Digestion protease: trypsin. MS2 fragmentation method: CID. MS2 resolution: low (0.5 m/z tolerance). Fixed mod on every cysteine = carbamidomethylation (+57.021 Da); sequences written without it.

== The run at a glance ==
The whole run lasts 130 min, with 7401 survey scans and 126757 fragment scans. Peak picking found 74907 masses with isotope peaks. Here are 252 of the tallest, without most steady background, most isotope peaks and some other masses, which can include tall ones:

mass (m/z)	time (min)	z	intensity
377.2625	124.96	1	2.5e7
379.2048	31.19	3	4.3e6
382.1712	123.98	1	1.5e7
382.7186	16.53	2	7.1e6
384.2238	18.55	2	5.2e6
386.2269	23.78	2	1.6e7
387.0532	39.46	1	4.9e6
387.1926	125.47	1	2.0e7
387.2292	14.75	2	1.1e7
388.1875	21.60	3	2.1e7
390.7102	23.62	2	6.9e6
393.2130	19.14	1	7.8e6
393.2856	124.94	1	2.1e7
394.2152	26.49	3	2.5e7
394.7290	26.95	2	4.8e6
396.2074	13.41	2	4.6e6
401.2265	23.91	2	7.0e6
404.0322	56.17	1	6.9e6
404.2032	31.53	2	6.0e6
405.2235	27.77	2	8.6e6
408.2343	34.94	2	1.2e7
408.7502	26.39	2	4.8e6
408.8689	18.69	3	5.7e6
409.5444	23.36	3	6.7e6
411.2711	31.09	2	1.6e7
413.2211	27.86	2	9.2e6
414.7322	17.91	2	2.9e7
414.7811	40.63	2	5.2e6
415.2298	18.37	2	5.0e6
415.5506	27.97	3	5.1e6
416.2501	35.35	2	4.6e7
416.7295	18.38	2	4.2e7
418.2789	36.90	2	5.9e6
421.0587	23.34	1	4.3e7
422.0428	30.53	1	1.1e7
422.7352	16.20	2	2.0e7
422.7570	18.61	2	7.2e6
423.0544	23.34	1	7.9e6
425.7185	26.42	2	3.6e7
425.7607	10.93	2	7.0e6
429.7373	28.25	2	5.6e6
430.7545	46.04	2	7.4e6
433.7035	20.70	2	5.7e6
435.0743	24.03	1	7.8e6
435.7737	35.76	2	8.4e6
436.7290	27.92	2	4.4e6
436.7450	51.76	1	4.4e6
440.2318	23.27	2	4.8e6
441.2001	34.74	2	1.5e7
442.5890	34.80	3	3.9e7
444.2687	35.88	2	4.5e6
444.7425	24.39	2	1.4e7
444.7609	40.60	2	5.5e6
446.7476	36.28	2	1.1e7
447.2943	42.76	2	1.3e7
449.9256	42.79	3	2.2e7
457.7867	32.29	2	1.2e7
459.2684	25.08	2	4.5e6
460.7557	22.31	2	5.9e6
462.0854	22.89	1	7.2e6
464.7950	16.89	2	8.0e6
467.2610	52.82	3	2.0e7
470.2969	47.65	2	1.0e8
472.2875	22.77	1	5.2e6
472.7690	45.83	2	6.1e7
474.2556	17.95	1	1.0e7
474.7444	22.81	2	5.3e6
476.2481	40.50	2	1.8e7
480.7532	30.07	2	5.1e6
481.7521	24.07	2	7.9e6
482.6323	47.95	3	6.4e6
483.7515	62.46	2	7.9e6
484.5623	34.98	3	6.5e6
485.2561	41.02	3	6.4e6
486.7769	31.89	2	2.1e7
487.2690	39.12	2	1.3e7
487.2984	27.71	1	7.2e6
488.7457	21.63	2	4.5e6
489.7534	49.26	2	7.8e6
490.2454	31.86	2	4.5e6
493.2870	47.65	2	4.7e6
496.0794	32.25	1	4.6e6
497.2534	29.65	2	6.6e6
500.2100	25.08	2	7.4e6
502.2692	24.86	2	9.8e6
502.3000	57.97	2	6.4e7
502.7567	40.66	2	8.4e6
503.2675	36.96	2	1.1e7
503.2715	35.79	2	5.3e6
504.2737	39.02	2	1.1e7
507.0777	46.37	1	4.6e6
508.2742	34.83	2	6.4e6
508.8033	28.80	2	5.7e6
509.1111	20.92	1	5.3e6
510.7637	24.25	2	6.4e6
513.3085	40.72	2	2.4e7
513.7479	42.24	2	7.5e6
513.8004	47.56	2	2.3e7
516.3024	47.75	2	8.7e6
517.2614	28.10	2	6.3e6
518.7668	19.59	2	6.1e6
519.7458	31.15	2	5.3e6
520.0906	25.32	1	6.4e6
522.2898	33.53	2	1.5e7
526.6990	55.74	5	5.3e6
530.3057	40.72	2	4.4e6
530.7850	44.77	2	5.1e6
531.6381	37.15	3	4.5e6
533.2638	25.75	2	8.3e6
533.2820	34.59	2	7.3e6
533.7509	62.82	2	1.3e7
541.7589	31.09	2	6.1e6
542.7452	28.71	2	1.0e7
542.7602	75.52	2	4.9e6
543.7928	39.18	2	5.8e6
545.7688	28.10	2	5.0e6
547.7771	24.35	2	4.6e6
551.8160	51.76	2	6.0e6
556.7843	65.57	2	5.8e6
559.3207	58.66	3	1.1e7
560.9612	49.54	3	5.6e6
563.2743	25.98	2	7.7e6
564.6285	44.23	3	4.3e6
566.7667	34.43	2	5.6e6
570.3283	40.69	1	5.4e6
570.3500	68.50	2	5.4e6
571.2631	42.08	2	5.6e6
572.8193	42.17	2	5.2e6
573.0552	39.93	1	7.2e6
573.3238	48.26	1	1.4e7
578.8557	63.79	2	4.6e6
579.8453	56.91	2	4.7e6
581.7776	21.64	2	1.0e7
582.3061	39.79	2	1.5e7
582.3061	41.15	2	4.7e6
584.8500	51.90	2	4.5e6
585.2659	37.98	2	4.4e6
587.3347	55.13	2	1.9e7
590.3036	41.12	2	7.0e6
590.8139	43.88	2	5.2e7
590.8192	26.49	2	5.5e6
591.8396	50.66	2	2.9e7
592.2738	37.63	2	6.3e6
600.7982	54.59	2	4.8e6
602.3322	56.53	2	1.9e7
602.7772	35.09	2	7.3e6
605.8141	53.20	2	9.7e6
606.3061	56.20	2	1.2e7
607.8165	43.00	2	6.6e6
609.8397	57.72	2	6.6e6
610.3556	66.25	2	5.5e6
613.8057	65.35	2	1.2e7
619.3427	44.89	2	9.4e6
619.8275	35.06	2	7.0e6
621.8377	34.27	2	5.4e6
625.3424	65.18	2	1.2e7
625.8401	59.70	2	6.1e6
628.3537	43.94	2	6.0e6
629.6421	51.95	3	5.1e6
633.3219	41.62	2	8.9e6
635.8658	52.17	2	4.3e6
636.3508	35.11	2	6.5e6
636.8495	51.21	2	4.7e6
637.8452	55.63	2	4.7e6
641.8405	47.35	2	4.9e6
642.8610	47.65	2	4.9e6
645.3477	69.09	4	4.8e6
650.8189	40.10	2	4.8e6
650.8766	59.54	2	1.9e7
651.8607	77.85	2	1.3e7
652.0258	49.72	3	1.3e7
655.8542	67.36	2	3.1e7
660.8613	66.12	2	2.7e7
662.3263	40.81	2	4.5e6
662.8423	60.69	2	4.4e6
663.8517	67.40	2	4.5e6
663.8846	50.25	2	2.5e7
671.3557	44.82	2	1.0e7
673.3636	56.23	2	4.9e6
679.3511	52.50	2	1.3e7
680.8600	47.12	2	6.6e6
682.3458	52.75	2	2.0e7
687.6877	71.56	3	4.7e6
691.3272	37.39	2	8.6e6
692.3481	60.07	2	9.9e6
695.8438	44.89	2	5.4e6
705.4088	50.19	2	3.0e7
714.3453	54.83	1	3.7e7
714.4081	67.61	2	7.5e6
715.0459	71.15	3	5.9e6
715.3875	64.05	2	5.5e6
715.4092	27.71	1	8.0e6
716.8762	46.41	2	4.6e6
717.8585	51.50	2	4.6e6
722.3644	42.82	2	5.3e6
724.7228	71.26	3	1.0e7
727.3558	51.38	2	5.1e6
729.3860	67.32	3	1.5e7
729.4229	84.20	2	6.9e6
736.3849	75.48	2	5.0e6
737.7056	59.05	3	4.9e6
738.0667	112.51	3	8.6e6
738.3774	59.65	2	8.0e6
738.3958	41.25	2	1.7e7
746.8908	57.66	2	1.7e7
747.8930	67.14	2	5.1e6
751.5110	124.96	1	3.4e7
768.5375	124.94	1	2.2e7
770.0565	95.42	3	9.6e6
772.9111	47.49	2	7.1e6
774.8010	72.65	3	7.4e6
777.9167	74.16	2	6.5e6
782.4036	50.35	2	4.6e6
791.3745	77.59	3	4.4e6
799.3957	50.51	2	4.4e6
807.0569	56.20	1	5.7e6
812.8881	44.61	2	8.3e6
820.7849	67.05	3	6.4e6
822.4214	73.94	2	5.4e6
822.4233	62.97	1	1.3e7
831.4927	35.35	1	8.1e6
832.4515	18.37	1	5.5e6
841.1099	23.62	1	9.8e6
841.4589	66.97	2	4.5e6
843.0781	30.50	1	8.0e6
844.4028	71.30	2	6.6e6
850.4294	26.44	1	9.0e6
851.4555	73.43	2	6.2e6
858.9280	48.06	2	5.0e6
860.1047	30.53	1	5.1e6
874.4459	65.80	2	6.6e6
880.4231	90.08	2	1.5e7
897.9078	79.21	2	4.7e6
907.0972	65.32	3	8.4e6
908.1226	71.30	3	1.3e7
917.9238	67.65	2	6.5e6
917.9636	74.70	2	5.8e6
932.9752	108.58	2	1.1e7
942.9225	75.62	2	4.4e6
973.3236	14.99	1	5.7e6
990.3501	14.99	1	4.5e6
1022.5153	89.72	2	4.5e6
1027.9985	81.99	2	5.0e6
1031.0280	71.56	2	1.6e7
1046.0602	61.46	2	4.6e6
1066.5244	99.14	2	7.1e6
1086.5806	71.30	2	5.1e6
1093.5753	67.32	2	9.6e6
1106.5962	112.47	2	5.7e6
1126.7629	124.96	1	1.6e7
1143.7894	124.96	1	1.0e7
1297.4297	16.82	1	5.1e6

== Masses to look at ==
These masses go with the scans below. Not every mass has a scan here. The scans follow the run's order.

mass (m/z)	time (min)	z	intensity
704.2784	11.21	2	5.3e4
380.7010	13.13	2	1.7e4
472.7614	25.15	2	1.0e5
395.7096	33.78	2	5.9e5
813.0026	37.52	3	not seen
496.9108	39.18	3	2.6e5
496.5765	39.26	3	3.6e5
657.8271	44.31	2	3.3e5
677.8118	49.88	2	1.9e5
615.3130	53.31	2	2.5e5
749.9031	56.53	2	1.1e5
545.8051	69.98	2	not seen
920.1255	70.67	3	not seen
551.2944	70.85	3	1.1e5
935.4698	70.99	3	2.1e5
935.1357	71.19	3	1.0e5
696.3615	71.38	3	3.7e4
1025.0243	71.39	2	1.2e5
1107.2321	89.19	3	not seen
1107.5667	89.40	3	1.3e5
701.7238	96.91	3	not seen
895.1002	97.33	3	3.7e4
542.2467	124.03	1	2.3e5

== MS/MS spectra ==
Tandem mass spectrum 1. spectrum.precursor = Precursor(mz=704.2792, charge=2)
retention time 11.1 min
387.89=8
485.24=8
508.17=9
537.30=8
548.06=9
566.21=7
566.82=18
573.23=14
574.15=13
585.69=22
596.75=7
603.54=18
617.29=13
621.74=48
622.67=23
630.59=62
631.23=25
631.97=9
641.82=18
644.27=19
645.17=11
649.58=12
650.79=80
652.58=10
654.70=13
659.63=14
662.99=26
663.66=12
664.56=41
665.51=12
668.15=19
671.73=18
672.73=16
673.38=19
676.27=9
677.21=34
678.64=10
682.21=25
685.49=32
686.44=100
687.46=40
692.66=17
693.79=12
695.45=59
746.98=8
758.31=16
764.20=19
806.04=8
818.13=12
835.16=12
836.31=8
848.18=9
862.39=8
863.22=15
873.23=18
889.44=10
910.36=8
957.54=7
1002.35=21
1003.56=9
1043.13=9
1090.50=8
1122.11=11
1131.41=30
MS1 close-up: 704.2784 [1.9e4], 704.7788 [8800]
Peptide: KASGGGDAGGDEEEE
Confidence in the match: 0.99
Assignments:
- 566.21: b13^2
- 573.23: b7
- 644.27: b8
- 695.45: precursor-H2O^2
- 758.31: b10
- 764.20: y7
- 835.16: y8
- 836.31: y8 isotope
- 873.23: b11
- 1002.35: b12
- 1131.41: b13

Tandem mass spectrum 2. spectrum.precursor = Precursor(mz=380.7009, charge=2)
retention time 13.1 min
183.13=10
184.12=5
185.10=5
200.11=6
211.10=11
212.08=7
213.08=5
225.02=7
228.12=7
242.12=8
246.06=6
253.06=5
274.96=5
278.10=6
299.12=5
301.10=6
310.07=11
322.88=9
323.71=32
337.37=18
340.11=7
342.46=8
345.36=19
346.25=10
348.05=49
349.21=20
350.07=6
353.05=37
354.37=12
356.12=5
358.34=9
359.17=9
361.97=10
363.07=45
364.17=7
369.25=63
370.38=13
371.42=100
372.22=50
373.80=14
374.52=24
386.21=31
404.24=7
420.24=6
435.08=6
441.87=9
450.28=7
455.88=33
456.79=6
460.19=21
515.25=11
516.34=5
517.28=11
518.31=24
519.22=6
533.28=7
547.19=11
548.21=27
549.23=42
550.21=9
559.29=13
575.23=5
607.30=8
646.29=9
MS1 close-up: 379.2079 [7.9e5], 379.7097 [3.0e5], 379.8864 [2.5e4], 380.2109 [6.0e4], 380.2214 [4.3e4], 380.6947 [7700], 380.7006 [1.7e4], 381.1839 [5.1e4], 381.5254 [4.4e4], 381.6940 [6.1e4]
Peptide: no peptide assigned

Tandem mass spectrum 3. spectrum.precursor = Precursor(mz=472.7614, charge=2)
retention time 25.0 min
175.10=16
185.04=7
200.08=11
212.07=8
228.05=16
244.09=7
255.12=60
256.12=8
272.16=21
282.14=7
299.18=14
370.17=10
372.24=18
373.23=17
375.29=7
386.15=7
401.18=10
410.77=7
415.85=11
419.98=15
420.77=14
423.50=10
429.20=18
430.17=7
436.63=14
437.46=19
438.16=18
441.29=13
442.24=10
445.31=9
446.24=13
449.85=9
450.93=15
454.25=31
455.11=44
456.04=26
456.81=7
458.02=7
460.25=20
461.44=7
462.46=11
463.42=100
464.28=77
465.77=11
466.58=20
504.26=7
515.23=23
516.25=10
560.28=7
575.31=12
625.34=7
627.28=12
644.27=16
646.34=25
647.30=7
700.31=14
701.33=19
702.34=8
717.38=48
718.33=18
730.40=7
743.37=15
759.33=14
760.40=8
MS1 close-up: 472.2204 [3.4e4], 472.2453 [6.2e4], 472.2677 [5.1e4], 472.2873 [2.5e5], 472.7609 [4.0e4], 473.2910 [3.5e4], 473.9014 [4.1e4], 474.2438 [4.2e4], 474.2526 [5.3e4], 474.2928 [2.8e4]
Peptide: NLAAAETVR
Confidence in the match: 0.99
Assignments:
- 175.10: y1
- 200.08: a2
- 228.05: b2
- 282.14: b3-NH3
- 299.18: b3
- 370.17: b4
- 375.29: y3
- 415.85: y8^2
- 441.29: b5
- 463.42: precursor-H2O^2
- 504.26: y4
- 575.31: y5
- 646.34: y6
- 647.30: y6 isotope
- 717.38: y7
- 718.33: y7 isotope

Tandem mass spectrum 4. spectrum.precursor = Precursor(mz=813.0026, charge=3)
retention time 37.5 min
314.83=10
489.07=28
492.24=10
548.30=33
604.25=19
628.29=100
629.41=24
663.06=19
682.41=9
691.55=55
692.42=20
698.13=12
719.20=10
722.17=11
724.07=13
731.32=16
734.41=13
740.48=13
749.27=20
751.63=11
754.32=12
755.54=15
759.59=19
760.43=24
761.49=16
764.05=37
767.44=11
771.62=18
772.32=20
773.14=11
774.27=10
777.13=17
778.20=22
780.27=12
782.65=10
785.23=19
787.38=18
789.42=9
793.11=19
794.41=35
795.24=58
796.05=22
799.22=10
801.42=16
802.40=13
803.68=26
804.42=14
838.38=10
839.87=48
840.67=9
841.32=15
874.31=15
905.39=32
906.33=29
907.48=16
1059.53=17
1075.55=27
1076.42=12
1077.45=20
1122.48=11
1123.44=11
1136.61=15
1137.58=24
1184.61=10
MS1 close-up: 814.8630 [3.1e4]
Peptide: QQQQAQEAYDEDEDMPGGGGQR
Confidence in the match: 0.60
Assignments:
- 314.83: y7^2
- 628.29: y7
- 629.41: y7 isotope
- 759.59: y8
- 782.65: b13^2
- 799.22: y15^2
- 839.87: b14^2
- 841.32: b7
- 874.31: y9
- 905.39: b15^2
- 1075.55: b9
- 1076.42: b9 isotope

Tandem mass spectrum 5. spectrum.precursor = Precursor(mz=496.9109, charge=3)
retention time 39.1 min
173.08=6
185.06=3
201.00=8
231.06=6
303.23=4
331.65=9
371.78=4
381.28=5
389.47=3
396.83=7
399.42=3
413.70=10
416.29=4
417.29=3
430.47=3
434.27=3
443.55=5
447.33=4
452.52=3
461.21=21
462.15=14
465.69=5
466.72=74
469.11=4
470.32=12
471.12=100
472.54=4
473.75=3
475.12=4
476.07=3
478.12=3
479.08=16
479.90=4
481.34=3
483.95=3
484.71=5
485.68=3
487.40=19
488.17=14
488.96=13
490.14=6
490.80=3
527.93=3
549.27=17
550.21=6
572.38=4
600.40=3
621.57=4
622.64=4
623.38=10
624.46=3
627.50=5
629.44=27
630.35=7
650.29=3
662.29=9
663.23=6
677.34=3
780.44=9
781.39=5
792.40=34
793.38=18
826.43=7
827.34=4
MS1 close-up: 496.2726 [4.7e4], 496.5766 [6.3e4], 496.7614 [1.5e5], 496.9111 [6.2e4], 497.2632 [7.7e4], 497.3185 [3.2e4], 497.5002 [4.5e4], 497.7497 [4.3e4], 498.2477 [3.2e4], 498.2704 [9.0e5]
Peptide: DDDGKPVVLDCVR picked at isotope +1
Confidence in the match: 0.99
Assignments:
- 231.06: b2
- 331.65: y5^2
- 413.70: b8^2
- 434.27: y3
- 461.21: b9-H2O^2
- 470.32: b9^2 or y8-H2O^2
- 479.08: y8^2
- 549.27: y4
- 550.21: y4 isotope
- 629.44: y11^2
- 662.29: y5
- 826.43: b8
- 827.34: b8 isotope

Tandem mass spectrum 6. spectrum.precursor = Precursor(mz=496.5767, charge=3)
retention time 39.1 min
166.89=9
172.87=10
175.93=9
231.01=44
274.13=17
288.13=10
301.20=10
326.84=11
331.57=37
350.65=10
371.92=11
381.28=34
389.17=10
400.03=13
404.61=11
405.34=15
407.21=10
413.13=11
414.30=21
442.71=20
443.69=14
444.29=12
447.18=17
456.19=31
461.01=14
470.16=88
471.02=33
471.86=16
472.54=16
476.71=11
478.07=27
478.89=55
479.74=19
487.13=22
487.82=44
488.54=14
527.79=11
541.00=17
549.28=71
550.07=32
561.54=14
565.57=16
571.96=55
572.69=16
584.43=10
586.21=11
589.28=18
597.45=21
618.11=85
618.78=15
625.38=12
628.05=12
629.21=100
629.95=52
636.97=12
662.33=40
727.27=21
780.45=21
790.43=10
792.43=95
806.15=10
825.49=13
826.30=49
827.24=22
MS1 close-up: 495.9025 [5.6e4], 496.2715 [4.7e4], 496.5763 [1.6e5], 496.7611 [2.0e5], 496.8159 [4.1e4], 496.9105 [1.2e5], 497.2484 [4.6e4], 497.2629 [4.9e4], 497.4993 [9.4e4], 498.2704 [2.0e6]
Peptide: DDDGKPVVLDCVR
Confidence in the match: 0.99
Assignments:
- 231.01: b2
- 274.13: y2
- 381.28: y6^2
- 470.16: b9^2
- 527.79: b10^2
- 549.28: y4
- 571.96: y10^2
- 629.21: y11^2
- 662.33: y5
- 727.27: b7
- 826.30: b8
- 827.24: b8 isotope

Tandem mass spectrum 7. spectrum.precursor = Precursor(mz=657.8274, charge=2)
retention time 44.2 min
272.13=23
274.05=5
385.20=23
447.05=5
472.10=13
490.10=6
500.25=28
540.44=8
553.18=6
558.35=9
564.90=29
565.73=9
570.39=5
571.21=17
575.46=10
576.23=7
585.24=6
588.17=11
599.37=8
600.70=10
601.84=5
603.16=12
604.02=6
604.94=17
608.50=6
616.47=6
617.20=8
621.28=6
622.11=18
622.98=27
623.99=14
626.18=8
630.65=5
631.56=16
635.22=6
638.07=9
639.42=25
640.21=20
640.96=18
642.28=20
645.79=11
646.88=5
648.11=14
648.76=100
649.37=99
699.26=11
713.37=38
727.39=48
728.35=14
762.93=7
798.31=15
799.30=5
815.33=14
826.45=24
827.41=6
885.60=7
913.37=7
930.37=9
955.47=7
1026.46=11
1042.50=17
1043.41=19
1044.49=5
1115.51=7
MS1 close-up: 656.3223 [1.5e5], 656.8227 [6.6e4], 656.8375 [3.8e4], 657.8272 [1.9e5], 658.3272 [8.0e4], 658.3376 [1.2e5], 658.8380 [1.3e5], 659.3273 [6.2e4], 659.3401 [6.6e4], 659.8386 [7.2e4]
Peptide: QACEVAGVDIPR
Confidence in the match: 0.99
Assignments:
- 272.13: y2
- 385.20: y3
- 472.10: b4-NH3
- 500.25: y4
- 558.35: y10^2
- 571.21: b5-NH3
- 588.17: b5
- 599.37: y5
- 642.28: b6-NH3
- 648.76: precursor-H2O^2
- 699.26: b7-NH3
- 727.39: y7
- 728.35: y7 isotope
- 798.31: b8-NH3
- 799.30: b8-NH3 isotope
- 815.33: b8
- 826.45: y8
- 827.41: y8 isotope
- 913.37: b9-NH3
- 930.37: b9
- 955.47: y9
- 1026.46: b10-NH3
- 1043.41: b10
- 1044.49: b10 isotope
- 1115.51: y10

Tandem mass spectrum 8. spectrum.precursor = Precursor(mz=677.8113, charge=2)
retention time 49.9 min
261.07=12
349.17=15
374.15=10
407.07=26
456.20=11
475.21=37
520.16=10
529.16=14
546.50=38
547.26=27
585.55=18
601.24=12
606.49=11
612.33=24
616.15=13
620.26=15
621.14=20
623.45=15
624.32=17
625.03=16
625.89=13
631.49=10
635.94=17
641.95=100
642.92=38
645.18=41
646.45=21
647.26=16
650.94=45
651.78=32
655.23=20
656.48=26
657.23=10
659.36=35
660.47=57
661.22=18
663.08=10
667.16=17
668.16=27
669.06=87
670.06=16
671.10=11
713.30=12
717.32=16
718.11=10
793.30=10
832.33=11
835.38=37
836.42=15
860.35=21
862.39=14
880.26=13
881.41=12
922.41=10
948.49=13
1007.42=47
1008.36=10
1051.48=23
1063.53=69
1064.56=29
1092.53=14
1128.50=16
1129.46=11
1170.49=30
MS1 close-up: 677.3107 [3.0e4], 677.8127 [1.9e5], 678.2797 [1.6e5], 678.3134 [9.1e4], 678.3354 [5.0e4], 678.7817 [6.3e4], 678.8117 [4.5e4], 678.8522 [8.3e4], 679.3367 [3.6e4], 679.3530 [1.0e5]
Peptide: MCDLCSITLNK
Confidence in the match: 0.99
Assignments:
- 261.07: y2
- 374.15: y3
- 407.07: b3
- 475.21: y4
- 520.16: b4
- 612.33: y10^2
- 669.06: precursor-H2O^2
- 835.38: y7
- 836.42: y7 isotope
- 862.39: b7-H2O
- 880.26: b7
- 948.49: y8
- 1063.53: y9
- 1064.56: y9 isotope

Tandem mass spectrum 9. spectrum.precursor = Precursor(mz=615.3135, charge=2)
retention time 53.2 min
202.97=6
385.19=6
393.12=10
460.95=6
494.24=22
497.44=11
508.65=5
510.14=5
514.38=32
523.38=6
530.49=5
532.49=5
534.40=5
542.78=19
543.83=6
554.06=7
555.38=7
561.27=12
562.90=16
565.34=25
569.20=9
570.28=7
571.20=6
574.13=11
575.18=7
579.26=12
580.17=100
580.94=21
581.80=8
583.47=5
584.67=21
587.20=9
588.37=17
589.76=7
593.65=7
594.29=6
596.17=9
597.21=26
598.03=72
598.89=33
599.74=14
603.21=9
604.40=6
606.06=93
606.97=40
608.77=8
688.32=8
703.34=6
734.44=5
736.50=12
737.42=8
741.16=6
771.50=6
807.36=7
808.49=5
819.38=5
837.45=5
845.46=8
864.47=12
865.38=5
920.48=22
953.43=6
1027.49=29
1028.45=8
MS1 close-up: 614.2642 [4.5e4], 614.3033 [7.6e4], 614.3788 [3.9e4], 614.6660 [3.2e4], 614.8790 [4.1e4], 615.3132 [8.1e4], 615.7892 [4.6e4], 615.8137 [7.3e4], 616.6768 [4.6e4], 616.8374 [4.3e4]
Peptide: TTYGSLLTSMR
Confidence in the match: 0.99
Assignments:
- 202.97: b2
- 393.12: y3
- 494.24: y4
- 510.14: b5
- 514.38: y9^2
- 606.06: precursor-H2O^2
- 703.34: y6-NH3
- 736.50: b7
- 807.36: y7
- 819.38: b8-H2O
- 837.45: b8
- 864.47: y8
- 865.38: y8 isotope
- 1027.49: y9
- 1028.45: y9 isotope

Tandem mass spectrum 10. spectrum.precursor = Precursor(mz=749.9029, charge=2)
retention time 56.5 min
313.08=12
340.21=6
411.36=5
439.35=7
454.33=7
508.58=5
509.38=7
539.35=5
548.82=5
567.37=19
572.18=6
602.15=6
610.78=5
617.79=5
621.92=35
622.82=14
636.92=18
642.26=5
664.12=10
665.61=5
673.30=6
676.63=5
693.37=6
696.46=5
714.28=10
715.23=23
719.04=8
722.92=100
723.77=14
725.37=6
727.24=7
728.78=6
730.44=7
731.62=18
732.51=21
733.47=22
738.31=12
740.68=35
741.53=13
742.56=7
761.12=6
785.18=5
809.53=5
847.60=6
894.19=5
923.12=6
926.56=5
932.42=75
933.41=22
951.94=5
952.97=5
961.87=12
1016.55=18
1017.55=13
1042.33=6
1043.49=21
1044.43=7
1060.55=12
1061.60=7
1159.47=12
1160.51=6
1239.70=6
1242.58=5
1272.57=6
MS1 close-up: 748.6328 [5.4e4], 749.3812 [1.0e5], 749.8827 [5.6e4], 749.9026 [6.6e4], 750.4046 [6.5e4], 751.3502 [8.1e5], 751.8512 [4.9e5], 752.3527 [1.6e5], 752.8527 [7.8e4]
Peptide: ILLVQPDDTDELK
Confidence in the match: 0.99
Assignments:
- 340.21: b3
- 411.36: a4
- 439.35: b4
- 539.35: a5
- 567.37: b5
- 636.92: y11^2
- 693.37: y12^2
- 740.68: precursor-H2O^2
- 932.42: y8
- 933.41: y8 isotope
- 1042.33: y9-H2O
- 1043.49: y9-NH3
- 1044.43: y9-NH3 isotope
- 1060.55: y9
- 1061.60: y9 isotope
- 1159.47: y10
- 1160.51: y10 isotope
- 1239.70: b11
- 1272.57: y11

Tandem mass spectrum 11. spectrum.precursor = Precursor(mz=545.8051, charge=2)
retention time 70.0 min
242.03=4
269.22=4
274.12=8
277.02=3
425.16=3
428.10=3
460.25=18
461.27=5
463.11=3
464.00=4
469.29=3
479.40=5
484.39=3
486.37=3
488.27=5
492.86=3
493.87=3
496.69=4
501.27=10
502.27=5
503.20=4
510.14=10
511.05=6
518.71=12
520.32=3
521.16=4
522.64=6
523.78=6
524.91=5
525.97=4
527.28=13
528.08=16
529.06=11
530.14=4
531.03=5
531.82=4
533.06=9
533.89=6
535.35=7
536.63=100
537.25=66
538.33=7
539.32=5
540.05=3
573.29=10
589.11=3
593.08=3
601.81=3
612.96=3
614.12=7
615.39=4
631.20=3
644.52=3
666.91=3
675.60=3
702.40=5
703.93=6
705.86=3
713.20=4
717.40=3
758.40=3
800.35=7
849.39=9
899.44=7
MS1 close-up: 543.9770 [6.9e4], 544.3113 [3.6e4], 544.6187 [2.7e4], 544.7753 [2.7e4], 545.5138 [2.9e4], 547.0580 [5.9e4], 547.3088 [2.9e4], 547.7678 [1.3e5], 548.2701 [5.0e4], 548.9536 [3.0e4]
Peptide: QLFELWVR
Confidence in the match: 0.70
Assignments:
- 242.03: b2
- 274.12: y2
- 460.25: y3
- 461.27: y3 isotope
- 501.27: b4-NH3
- 536.63: precursor-H2O^2
- 573.29: y4
- 702.40: y5
- 800.35: b6-NH3
- 849.39: y6
- 899.44: b7-NH3

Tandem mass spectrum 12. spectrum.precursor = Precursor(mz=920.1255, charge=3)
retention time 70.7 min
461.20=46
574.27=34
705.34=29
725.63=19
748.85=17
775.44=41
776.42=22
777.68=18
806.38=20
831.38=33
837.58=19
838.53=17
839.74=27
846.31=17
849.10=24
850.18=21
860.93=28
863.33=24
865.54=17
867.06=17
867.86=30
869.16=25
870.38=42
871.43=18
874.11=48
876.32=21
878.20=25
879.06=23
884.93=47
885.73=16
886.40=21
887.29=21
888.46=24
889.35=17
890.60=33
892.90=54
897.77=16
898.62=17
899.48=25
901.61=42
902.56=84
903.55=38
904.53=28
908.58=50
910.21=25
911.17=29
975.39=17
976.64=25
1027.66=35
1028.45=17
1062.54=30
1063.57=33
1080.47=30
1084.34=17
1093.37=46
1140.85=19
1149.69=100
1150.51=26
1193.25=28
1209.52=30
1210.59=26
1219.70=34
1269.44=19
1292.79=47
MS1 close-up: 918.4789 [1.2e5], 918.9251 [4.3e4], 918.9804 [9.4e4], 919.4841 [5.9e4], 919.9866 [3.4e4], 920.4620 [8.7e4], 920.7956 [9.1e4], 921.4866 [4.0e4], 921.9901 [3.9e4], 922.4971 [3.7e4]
Peptide: IRPGINPVMIDELTECNTMLSAQR
Confidence in the match: 0.90
Assignments:
- 461.20: y4
- 574.27: y5
- 705.34: y6
- 775.44: b14^2
- 806.38: y7
- 911.17: b16-H2O^2
- 1027.66: b18^2
- 1080.47: y9
- 1093.37: b19^2
- 1149.69: b20^2
- 1193.25: b21^2
- 1209.52: y10
- 1210.59: y10 isotope
- 1219.70: b22-H2O^2
- 1292.79: b23^2

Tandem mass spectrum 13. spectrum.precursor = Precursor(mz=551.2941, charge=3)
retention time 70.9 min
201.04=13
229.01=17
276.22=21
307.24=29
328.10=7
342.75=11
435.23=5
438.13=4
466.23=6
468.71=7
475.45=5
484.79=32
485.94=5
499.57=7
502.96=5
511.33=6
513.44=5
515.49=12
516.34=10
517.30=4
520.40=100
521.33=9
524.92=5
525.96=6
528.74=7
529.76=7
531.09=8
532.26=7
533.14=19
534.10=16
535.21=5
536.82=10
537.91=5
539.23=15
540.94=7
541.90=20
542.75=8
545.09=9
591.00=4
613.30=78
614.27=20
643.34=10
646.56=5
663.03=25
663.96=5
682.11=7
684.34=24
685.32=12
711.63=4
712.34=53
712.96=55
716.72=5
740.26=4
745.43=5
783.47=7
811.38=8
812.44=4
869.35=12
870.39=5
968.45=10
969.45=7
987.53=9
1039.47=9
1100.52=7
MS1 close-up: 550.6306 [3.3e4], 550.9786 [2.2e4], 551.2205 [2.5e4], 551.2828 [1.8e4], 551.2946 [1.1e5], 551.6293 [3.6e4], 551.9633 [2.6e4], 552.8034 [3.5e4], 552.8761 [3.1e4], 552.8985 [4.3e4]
Peptide: DIVGSAYYVAPEVLR
Confidence in the match: 0.99
Assignments:
- 201.04: a2
- 229.01: b2
- 307.24: y5^2
- 328.10: b3
- 342.75: y6^2
- 435.23: b8^2
- 484.79: b9^2
- 511.33: b10-H2O^2
- 520.40: b10^2
- 591.00: y10^2
- 613.30: y5
- 614.27: y5 isotope
- 663.03: y12^2
- 684.34: y6
- 685.32: y6 isotope
- 712.34: y13^2
- 783.47: y7
- 869.35: b8
- 870.39: b8 isotope
- 968.45: b9
- 969.45: b9 isotope
- 1039.47: b10

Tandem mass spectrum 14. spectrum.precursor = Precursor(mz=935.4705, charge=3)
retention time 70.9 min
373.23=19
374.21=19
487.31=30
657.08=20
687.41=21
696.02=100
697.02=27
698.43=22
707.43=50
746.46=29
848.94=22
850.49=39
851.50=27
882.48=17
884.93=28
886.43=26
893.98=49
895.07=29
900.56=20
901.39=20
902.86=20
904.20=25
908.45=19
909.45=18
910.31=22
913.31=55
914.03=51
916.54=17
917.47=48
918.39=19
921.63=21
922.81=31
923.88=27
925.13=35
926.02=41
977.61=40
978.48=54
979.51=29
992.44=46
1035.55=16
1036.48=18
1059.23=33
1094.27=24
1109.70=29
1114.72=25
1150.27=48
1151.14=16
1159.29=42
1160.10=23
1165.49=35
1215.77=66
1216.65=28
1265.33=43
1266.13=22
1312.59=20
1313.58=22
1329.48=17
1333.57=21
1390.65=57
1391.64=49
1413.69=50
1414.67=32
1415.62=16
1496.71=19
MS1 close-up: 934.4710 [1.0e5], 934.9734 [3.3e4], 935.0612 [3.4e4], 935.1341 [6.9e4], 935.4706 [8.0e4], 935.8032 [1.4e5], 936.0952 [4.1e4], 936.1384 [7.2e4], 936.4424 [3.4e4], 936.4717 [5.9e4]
Peptide: VLGWEVSHGAEFTPDAEGAYTVIVQK picked at isotope +1
Confidence in the match: 0.99
Assignments:
- 374.21: y3
- 487.31: y4
- 657.08: b12^2
- 687.41: y6
- 696.02: y13^2
- 698.43: b13-H2O^2
- 707.43: b13^2
- 746.46: y14^2
- 848.94: b16^2
- 850.49: y7
- 851.50: y7 isotope
- 884.93: y16^2
- 908.45: b8
- 913.31: b17^2
- 921.63: y8
- 977.61: b19^2
- 978.48: y9
- 979.51: y9 isotope
- 1036.48: b10
- 1059.23: b20^2
- 1109.70: b21^2
- 1159.29: b22^2
- 1165.49: b11
- 1215.77: b23^2
- 1265.33: b24^2
- 1312.59: b12
- 1329.48: b25^2
- 1390.65: y13
- 1391.64: y13 isotope
- 1413.69: b13
- 1414.67: b13 isotope

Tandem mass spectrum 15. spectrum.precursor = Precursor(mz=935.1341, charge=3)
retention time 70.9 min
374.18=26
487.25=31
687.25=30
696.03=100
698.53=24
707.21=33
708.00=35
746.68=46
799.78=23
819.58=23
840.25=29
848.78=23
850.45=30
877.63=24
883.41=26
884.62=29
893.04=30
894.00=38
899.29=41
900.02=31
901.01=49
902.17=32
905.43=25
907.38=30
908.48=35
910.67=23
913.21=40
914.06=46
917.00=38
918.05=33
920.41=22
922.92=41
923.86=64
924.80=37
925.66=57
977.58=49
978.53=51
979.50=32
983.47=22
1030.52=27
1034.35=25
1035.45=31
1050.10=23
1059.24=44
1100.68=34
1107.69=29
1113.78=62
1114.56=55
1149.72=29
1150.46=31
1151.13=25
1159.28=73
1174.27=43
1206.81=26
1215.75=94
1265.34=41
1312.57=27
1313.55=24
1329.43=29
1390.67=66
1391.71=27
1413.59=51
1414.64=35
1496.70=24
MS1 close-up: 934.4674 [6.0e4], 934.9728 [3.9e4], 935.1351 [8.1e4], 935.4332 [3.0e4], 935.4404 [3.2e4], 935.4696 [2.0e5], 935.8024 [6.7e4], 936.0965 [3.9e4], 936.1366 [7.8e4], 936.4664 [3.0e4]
Peptide: VLGWEVSHGAEFTPDAEGAYTVIVQK
Confidence in the match: 0.99
Assignments:
- 374.18: y3
- 487.25: y4
- 687.25: y6
- 696.03: y13^2
- 698.53: b13-H2O^2
- 707.21: b13^2
- 746.68: y14^2
- 848.78: b16^2
- 850.45: y7
- 884.62: y16^2
- 908.48: b8
- 913.21: b17^2
- 920.41: y17^2
- 977.58: b19^2
- 978.53: y9
- 979.50: y9 isotope
- 1050.10: b20-H2O^2
- 1059.24: b20^2
- 1107.69: y10
- 1159.28: b22^2
- 1206.81: b23-H2O^2
- 1215.75: b23^2
- 1265.34: b24^2
- 1312.57: b12
- 1313.55: b12 isotope
- 1329.43: b25^2
- 1390.67: y13
- 1391.71: y13 isotope
- 1413.59: b13
- 1414.64: b13 isotope

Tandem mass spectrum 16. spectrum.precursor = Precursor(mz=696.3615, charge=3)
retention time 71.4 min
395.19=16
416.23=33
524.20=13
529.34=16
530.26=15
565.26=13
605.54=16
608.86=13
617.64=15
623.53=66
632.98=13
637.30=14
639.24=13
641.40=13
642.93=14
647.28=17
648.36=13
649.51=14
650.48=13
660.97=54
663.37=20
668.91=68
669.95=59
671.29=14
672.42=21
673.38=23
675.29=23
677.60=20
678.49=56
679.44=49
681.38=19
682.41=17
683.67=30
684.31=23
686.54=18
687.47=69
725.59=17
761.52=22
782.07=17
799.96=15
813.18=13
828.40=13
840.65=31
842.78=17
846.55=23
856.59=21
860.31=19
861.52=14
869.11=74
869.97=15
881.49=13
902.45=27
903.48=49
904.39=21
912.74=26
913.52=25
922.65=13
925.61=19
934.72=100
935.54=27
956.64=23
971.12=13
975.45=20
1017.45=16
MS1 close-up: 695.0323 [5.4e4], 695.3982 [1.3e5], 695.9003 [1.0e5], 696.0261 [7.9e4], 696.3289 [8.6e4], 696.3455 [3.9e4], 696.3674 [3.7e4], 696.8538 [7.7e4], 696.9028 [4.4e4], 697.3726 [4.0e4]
Peptide: FAMGGTEKPSAQDFVFLLK picked at isotope +1
Confidence in the match: 0.40
Assignments:
- 565.26: b6
- 623.53: y17^3
- 632.98: y11^2
- 660.97: b13^2
- 761.52: y13^2
- 840.65: y15^2
- 869.11: y16^2
- 881.49: y7
- 934.72: y17^2

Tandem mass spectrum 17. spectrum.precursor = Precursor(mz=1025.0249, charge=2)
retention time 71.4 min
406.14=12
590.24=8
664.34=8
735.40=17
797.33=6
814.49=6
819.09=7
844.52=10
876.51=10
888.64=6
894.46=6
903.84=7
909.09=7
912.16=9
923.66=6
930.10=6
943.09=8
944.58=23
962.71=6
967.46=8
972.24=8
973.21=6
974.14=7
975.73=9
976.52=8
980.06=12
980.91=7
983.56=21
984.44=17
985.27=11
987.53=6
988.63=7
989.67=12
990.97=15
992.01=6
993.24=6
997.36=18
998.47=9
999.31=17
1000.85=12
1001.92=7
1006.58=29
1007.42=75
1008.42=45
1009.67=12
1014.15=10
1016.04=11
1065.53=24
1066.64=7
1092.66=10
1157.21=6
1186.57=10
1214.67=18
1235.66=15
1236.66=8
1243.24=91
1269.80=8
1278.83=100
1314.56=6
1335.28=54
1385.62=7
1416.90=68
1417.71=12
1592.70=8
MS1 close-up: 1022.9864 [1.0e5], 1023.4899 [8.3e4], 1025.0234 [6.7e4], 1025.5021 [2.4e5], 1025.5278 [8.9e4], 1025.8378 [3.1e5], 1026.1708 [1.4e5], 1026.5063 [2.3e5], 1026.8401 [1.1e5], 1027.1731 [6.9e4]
Peptide: ASNLADNQGLGCIALQYIK
Confidence in the match: 0.99
Assignments:
- 406.14: y3-NH3
- 664.34: y5
- 735.40: y6
- 797.33: b8-NH3
- 814.49: b8
- 967.46: b10-NH3
- 989.67: y18^2
- 1016.04: precursor-H2O^2
- 1065.53: y9
- 1066.64: y9 isotope
- 1235.66: y11
- 1236.66: y11 isotope
- 1314.56: b13
- 1385.62: b14
- 1592.70: y14

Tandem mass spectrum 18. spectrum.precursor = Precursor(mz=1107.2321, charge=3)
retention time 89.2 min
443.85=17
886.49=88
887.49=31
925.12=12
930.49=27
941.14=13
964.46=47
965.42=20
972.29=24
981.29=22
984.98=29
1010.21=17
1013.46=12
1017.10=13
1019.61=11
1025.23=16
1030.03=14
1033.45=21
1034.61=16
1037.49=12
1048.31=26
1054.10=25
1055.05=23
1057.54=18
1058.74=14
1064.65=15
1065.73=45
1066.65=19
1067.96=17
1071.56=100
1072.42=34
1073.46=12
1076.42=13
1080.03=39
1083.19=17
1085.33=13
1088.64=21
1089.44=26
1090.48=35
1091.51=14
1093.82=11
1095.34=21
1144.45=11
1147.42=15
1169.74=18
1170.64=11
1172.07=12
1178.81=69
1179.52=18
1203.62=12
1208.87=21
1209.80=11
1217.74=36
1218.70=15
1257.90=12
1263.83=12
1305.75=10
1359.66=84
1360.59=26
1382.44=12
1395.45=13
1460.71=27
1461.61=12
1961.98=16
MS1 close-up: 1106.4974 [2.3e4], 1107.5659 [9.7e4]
Peptide: VEHVDISALPLLNTDLETPDGGFPPAVEAFR
Confidence in the match: 0.90
Assignments:
- 443.85: y8^2
- 886.49: y8
- 887.49: y8 isotope
- 930.49: b17^2
- 964.46: b9
- 965.42: b9 isotope
- 981.29: b18^2
- 1017.10: y19^2
- 1030.03: b19^2
- 1033.45: y9
- 1034.61: y9 isotope
- 1064.65: y20-H2O^2
- 1090.48: y10
- 1091.51: y10 isotope
- 1144.45: b22^2
- 1147.42: y11
- 1169.74: y22-H2O^2
- 1178.81: y22^2
- 1217.74: b23^2
- 1305.75: b25-H2O^2 or y25-NH3^2
- 1359.66: y13
- 1360.59: y13 isotope
- 1460.71: y14
- 1461.61: y14 isotope

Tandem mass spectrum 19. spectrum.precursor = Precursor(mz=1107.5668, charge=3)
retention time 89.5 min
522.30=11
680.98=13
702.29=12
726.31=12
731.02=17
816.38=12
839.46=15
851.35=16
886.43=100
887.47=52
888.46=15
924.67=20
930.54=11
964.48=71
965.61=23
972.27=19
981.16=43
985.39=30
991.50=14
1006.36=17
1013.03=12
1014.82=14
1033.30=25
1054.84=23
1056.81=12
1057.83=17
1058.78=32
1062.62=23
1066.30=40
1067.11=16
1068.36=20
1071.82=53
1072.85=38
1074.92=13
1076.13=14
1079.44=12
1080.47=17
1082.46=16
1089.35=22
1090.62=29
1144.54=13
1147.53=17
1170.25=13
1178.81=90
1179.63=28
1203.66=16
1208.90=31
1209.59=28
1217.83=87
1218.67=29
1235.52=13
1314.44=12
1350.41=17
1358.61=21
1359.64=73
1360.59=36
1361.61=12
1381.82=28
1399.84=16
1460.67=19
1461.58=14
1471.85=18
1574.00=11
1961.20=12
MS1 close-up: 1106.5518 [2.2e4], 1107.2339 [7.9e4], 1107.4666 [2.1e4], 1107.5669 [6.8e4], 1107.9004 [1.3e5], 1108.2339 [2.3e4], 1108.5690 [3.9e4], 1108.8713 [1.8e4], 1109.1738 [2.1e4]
Peptide: VEHVDISALPLLNTDLETPDGGFPPAVEAFR picked at isotope +1
Confidence in the match: 0.90
Assignments:
- 522.30: y4
- 731.02: y14^2
- 851.35: b8
- 886.43: y8
- 887.47: y8 isotope
- 930.54: b17^2
- 964.48: b9
- 965.61: b9 isotope
- 981.16: b18^2
- 1090.62: y10
- 1144.54: b22^2
- 1147.53: y11
- 1178.81: y22^2
- 1217.83: b23^2
- 1235.52: y23^2
- 1314.44: y25^2 or b25^2
- 1350.41: b26^2
- 1359.64: y13
- 1360.59: y13 isotope
- 1399.84: b27^2
- 1460.67: y14
- 1461.58: y14 isotope

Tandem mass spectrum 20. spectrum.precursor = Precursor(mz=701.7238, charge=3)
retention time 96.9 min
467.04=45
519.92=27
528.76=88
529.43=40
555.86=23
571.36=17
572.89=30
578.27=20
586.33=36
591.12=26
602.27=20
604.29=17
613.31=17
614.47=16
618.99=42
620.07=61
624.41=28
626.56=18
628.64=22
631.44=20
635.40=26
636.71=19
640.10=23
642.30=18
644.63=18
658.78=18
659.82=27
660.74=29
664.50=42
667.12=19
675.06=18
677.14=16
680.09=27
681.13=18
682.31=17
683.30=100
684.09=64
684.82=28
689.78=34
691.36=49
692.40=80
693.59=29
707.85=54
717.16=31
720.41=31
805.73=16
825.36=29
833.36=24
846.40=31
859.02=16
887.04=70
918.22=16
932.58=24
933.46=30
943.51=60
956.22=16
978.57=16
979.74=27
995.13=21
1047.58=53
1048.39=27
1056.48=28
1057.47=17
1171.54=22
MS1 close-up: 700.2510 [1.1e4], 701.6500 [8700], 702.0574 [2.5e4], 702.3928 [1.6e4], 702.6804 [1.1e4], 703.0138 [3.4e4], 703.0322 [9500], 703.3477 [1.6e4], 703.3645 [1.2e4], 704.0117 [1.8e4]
Peptide: IPPVLAELVDPLEDAEAIAK
Confidence in the match: 0.99
Assignments:
- 528.76: y10^2
- 572.89: b11^2
- 586.33: y11^2
- 602.27: y6
- 692.40: y13^2
- 717.16: y7
- 720.41: b7
- 833.36: b8
- 846.40: y8
- 887.04: b17^2
- 932.58: b9
- 943.51: b18^2
- 1047.58: b10
- 1048.39: b10 isotope
- 1056.48: y10
- 1057.47: y10 isotope
- 1171.54: y11

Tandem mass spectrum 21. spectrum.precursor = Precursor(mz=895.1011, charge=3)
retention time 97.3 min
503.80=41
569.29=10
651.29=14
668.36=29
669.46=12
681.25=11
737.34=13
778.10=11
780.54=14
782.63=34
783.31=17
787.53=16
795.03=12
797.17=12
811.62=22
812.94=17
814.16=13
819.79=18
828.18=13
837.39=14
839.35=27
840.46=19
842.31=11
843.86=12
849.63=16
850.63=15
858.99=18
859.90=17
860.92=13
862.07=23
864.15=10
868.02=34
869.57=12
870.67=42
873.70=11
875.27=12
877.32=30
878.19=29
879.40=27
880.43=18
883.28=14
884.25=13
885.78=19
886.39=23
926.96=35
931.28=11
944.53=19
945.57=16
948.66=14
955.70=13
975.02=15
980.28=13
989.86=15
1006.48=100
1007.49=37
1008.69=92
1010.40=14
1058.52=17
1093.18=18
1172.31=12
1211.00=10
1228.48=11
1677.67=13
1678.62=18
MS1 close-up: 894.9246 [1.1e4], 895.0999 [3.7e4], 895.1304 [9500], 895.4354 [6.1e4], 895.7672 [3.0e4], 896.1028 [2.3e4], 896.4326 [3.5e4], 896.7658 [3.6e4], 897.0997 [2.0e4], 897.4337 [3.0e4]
Peptide: DILNLVYICECNGLPEVANYWK
Confidence in the match: 0.90
Assignments:
- 503.80: y8^2
- 569.29: b5
- 651.29: b6-NH3
- 668.36: b6
- 669.46: b6 isotope
- 681.25: y5
- 780.54: y6
- 782.63: b13^2
- 839.35: b14^2
- 870.67: y14^2
- 926.96: y15^2
- 944.53: b8
- 1006.48: y8
- 1007.49: y8 isotope
- 1008.69: y16^2
- 1228.48: y20^2
- 1677.67: b14

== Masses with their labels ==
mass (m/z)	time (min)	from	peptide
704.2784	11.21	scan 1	KASGGGDAGGDEEEE
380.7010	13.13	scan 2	unknown
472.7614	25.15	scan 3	NLAAAETVR
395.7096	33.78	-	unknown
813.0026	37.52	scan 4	QQQQAQEAYDEDEDMPGGGGQR (uncertain)
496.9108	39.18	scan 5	DDDGKPVVLDCVR picked at isotope +1
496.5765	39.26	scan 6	DDDGKPVVLDCVR
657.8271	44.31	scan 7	QACEVAGVDIPR
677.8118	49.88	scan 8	MCDLCSITLNK
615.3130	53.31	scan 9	TTYGSLLTSMR
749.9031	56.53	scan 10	ILLVQPDDTDELK
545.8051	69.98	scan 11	QLFELWVR (uncertain)
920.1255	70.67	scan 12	IRPGINPVMIDELTECNTMLSAQR
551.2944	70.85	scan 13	DIVGSAYYVAPEVLR
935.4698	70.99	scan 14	VLGWEVSHGAEFTPDAEGAYTVIVQK picked at isotope +1
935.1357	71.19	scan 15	VLGWEVSHGAEFTPDAEGAYTVIVQK
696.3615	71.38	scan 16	FAMGGTEKPSAQDFVFLLK picked at isotope +1 (only a guess)
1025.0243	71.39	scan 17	ASNLADNQGLGCIALQYIK
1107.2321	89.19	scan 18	VEHVDISALPLLNTDLETPDGGFPPAVEAFR
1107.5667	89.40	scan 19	VEHVDISALPLLNTDLETPDGGFPPAVEAFR picked at isotope +1
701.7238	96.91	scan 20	IPPVLAELVDPLEDAEAIAK
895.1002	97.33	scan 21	DILNLVYICECNGLPEVANYWK
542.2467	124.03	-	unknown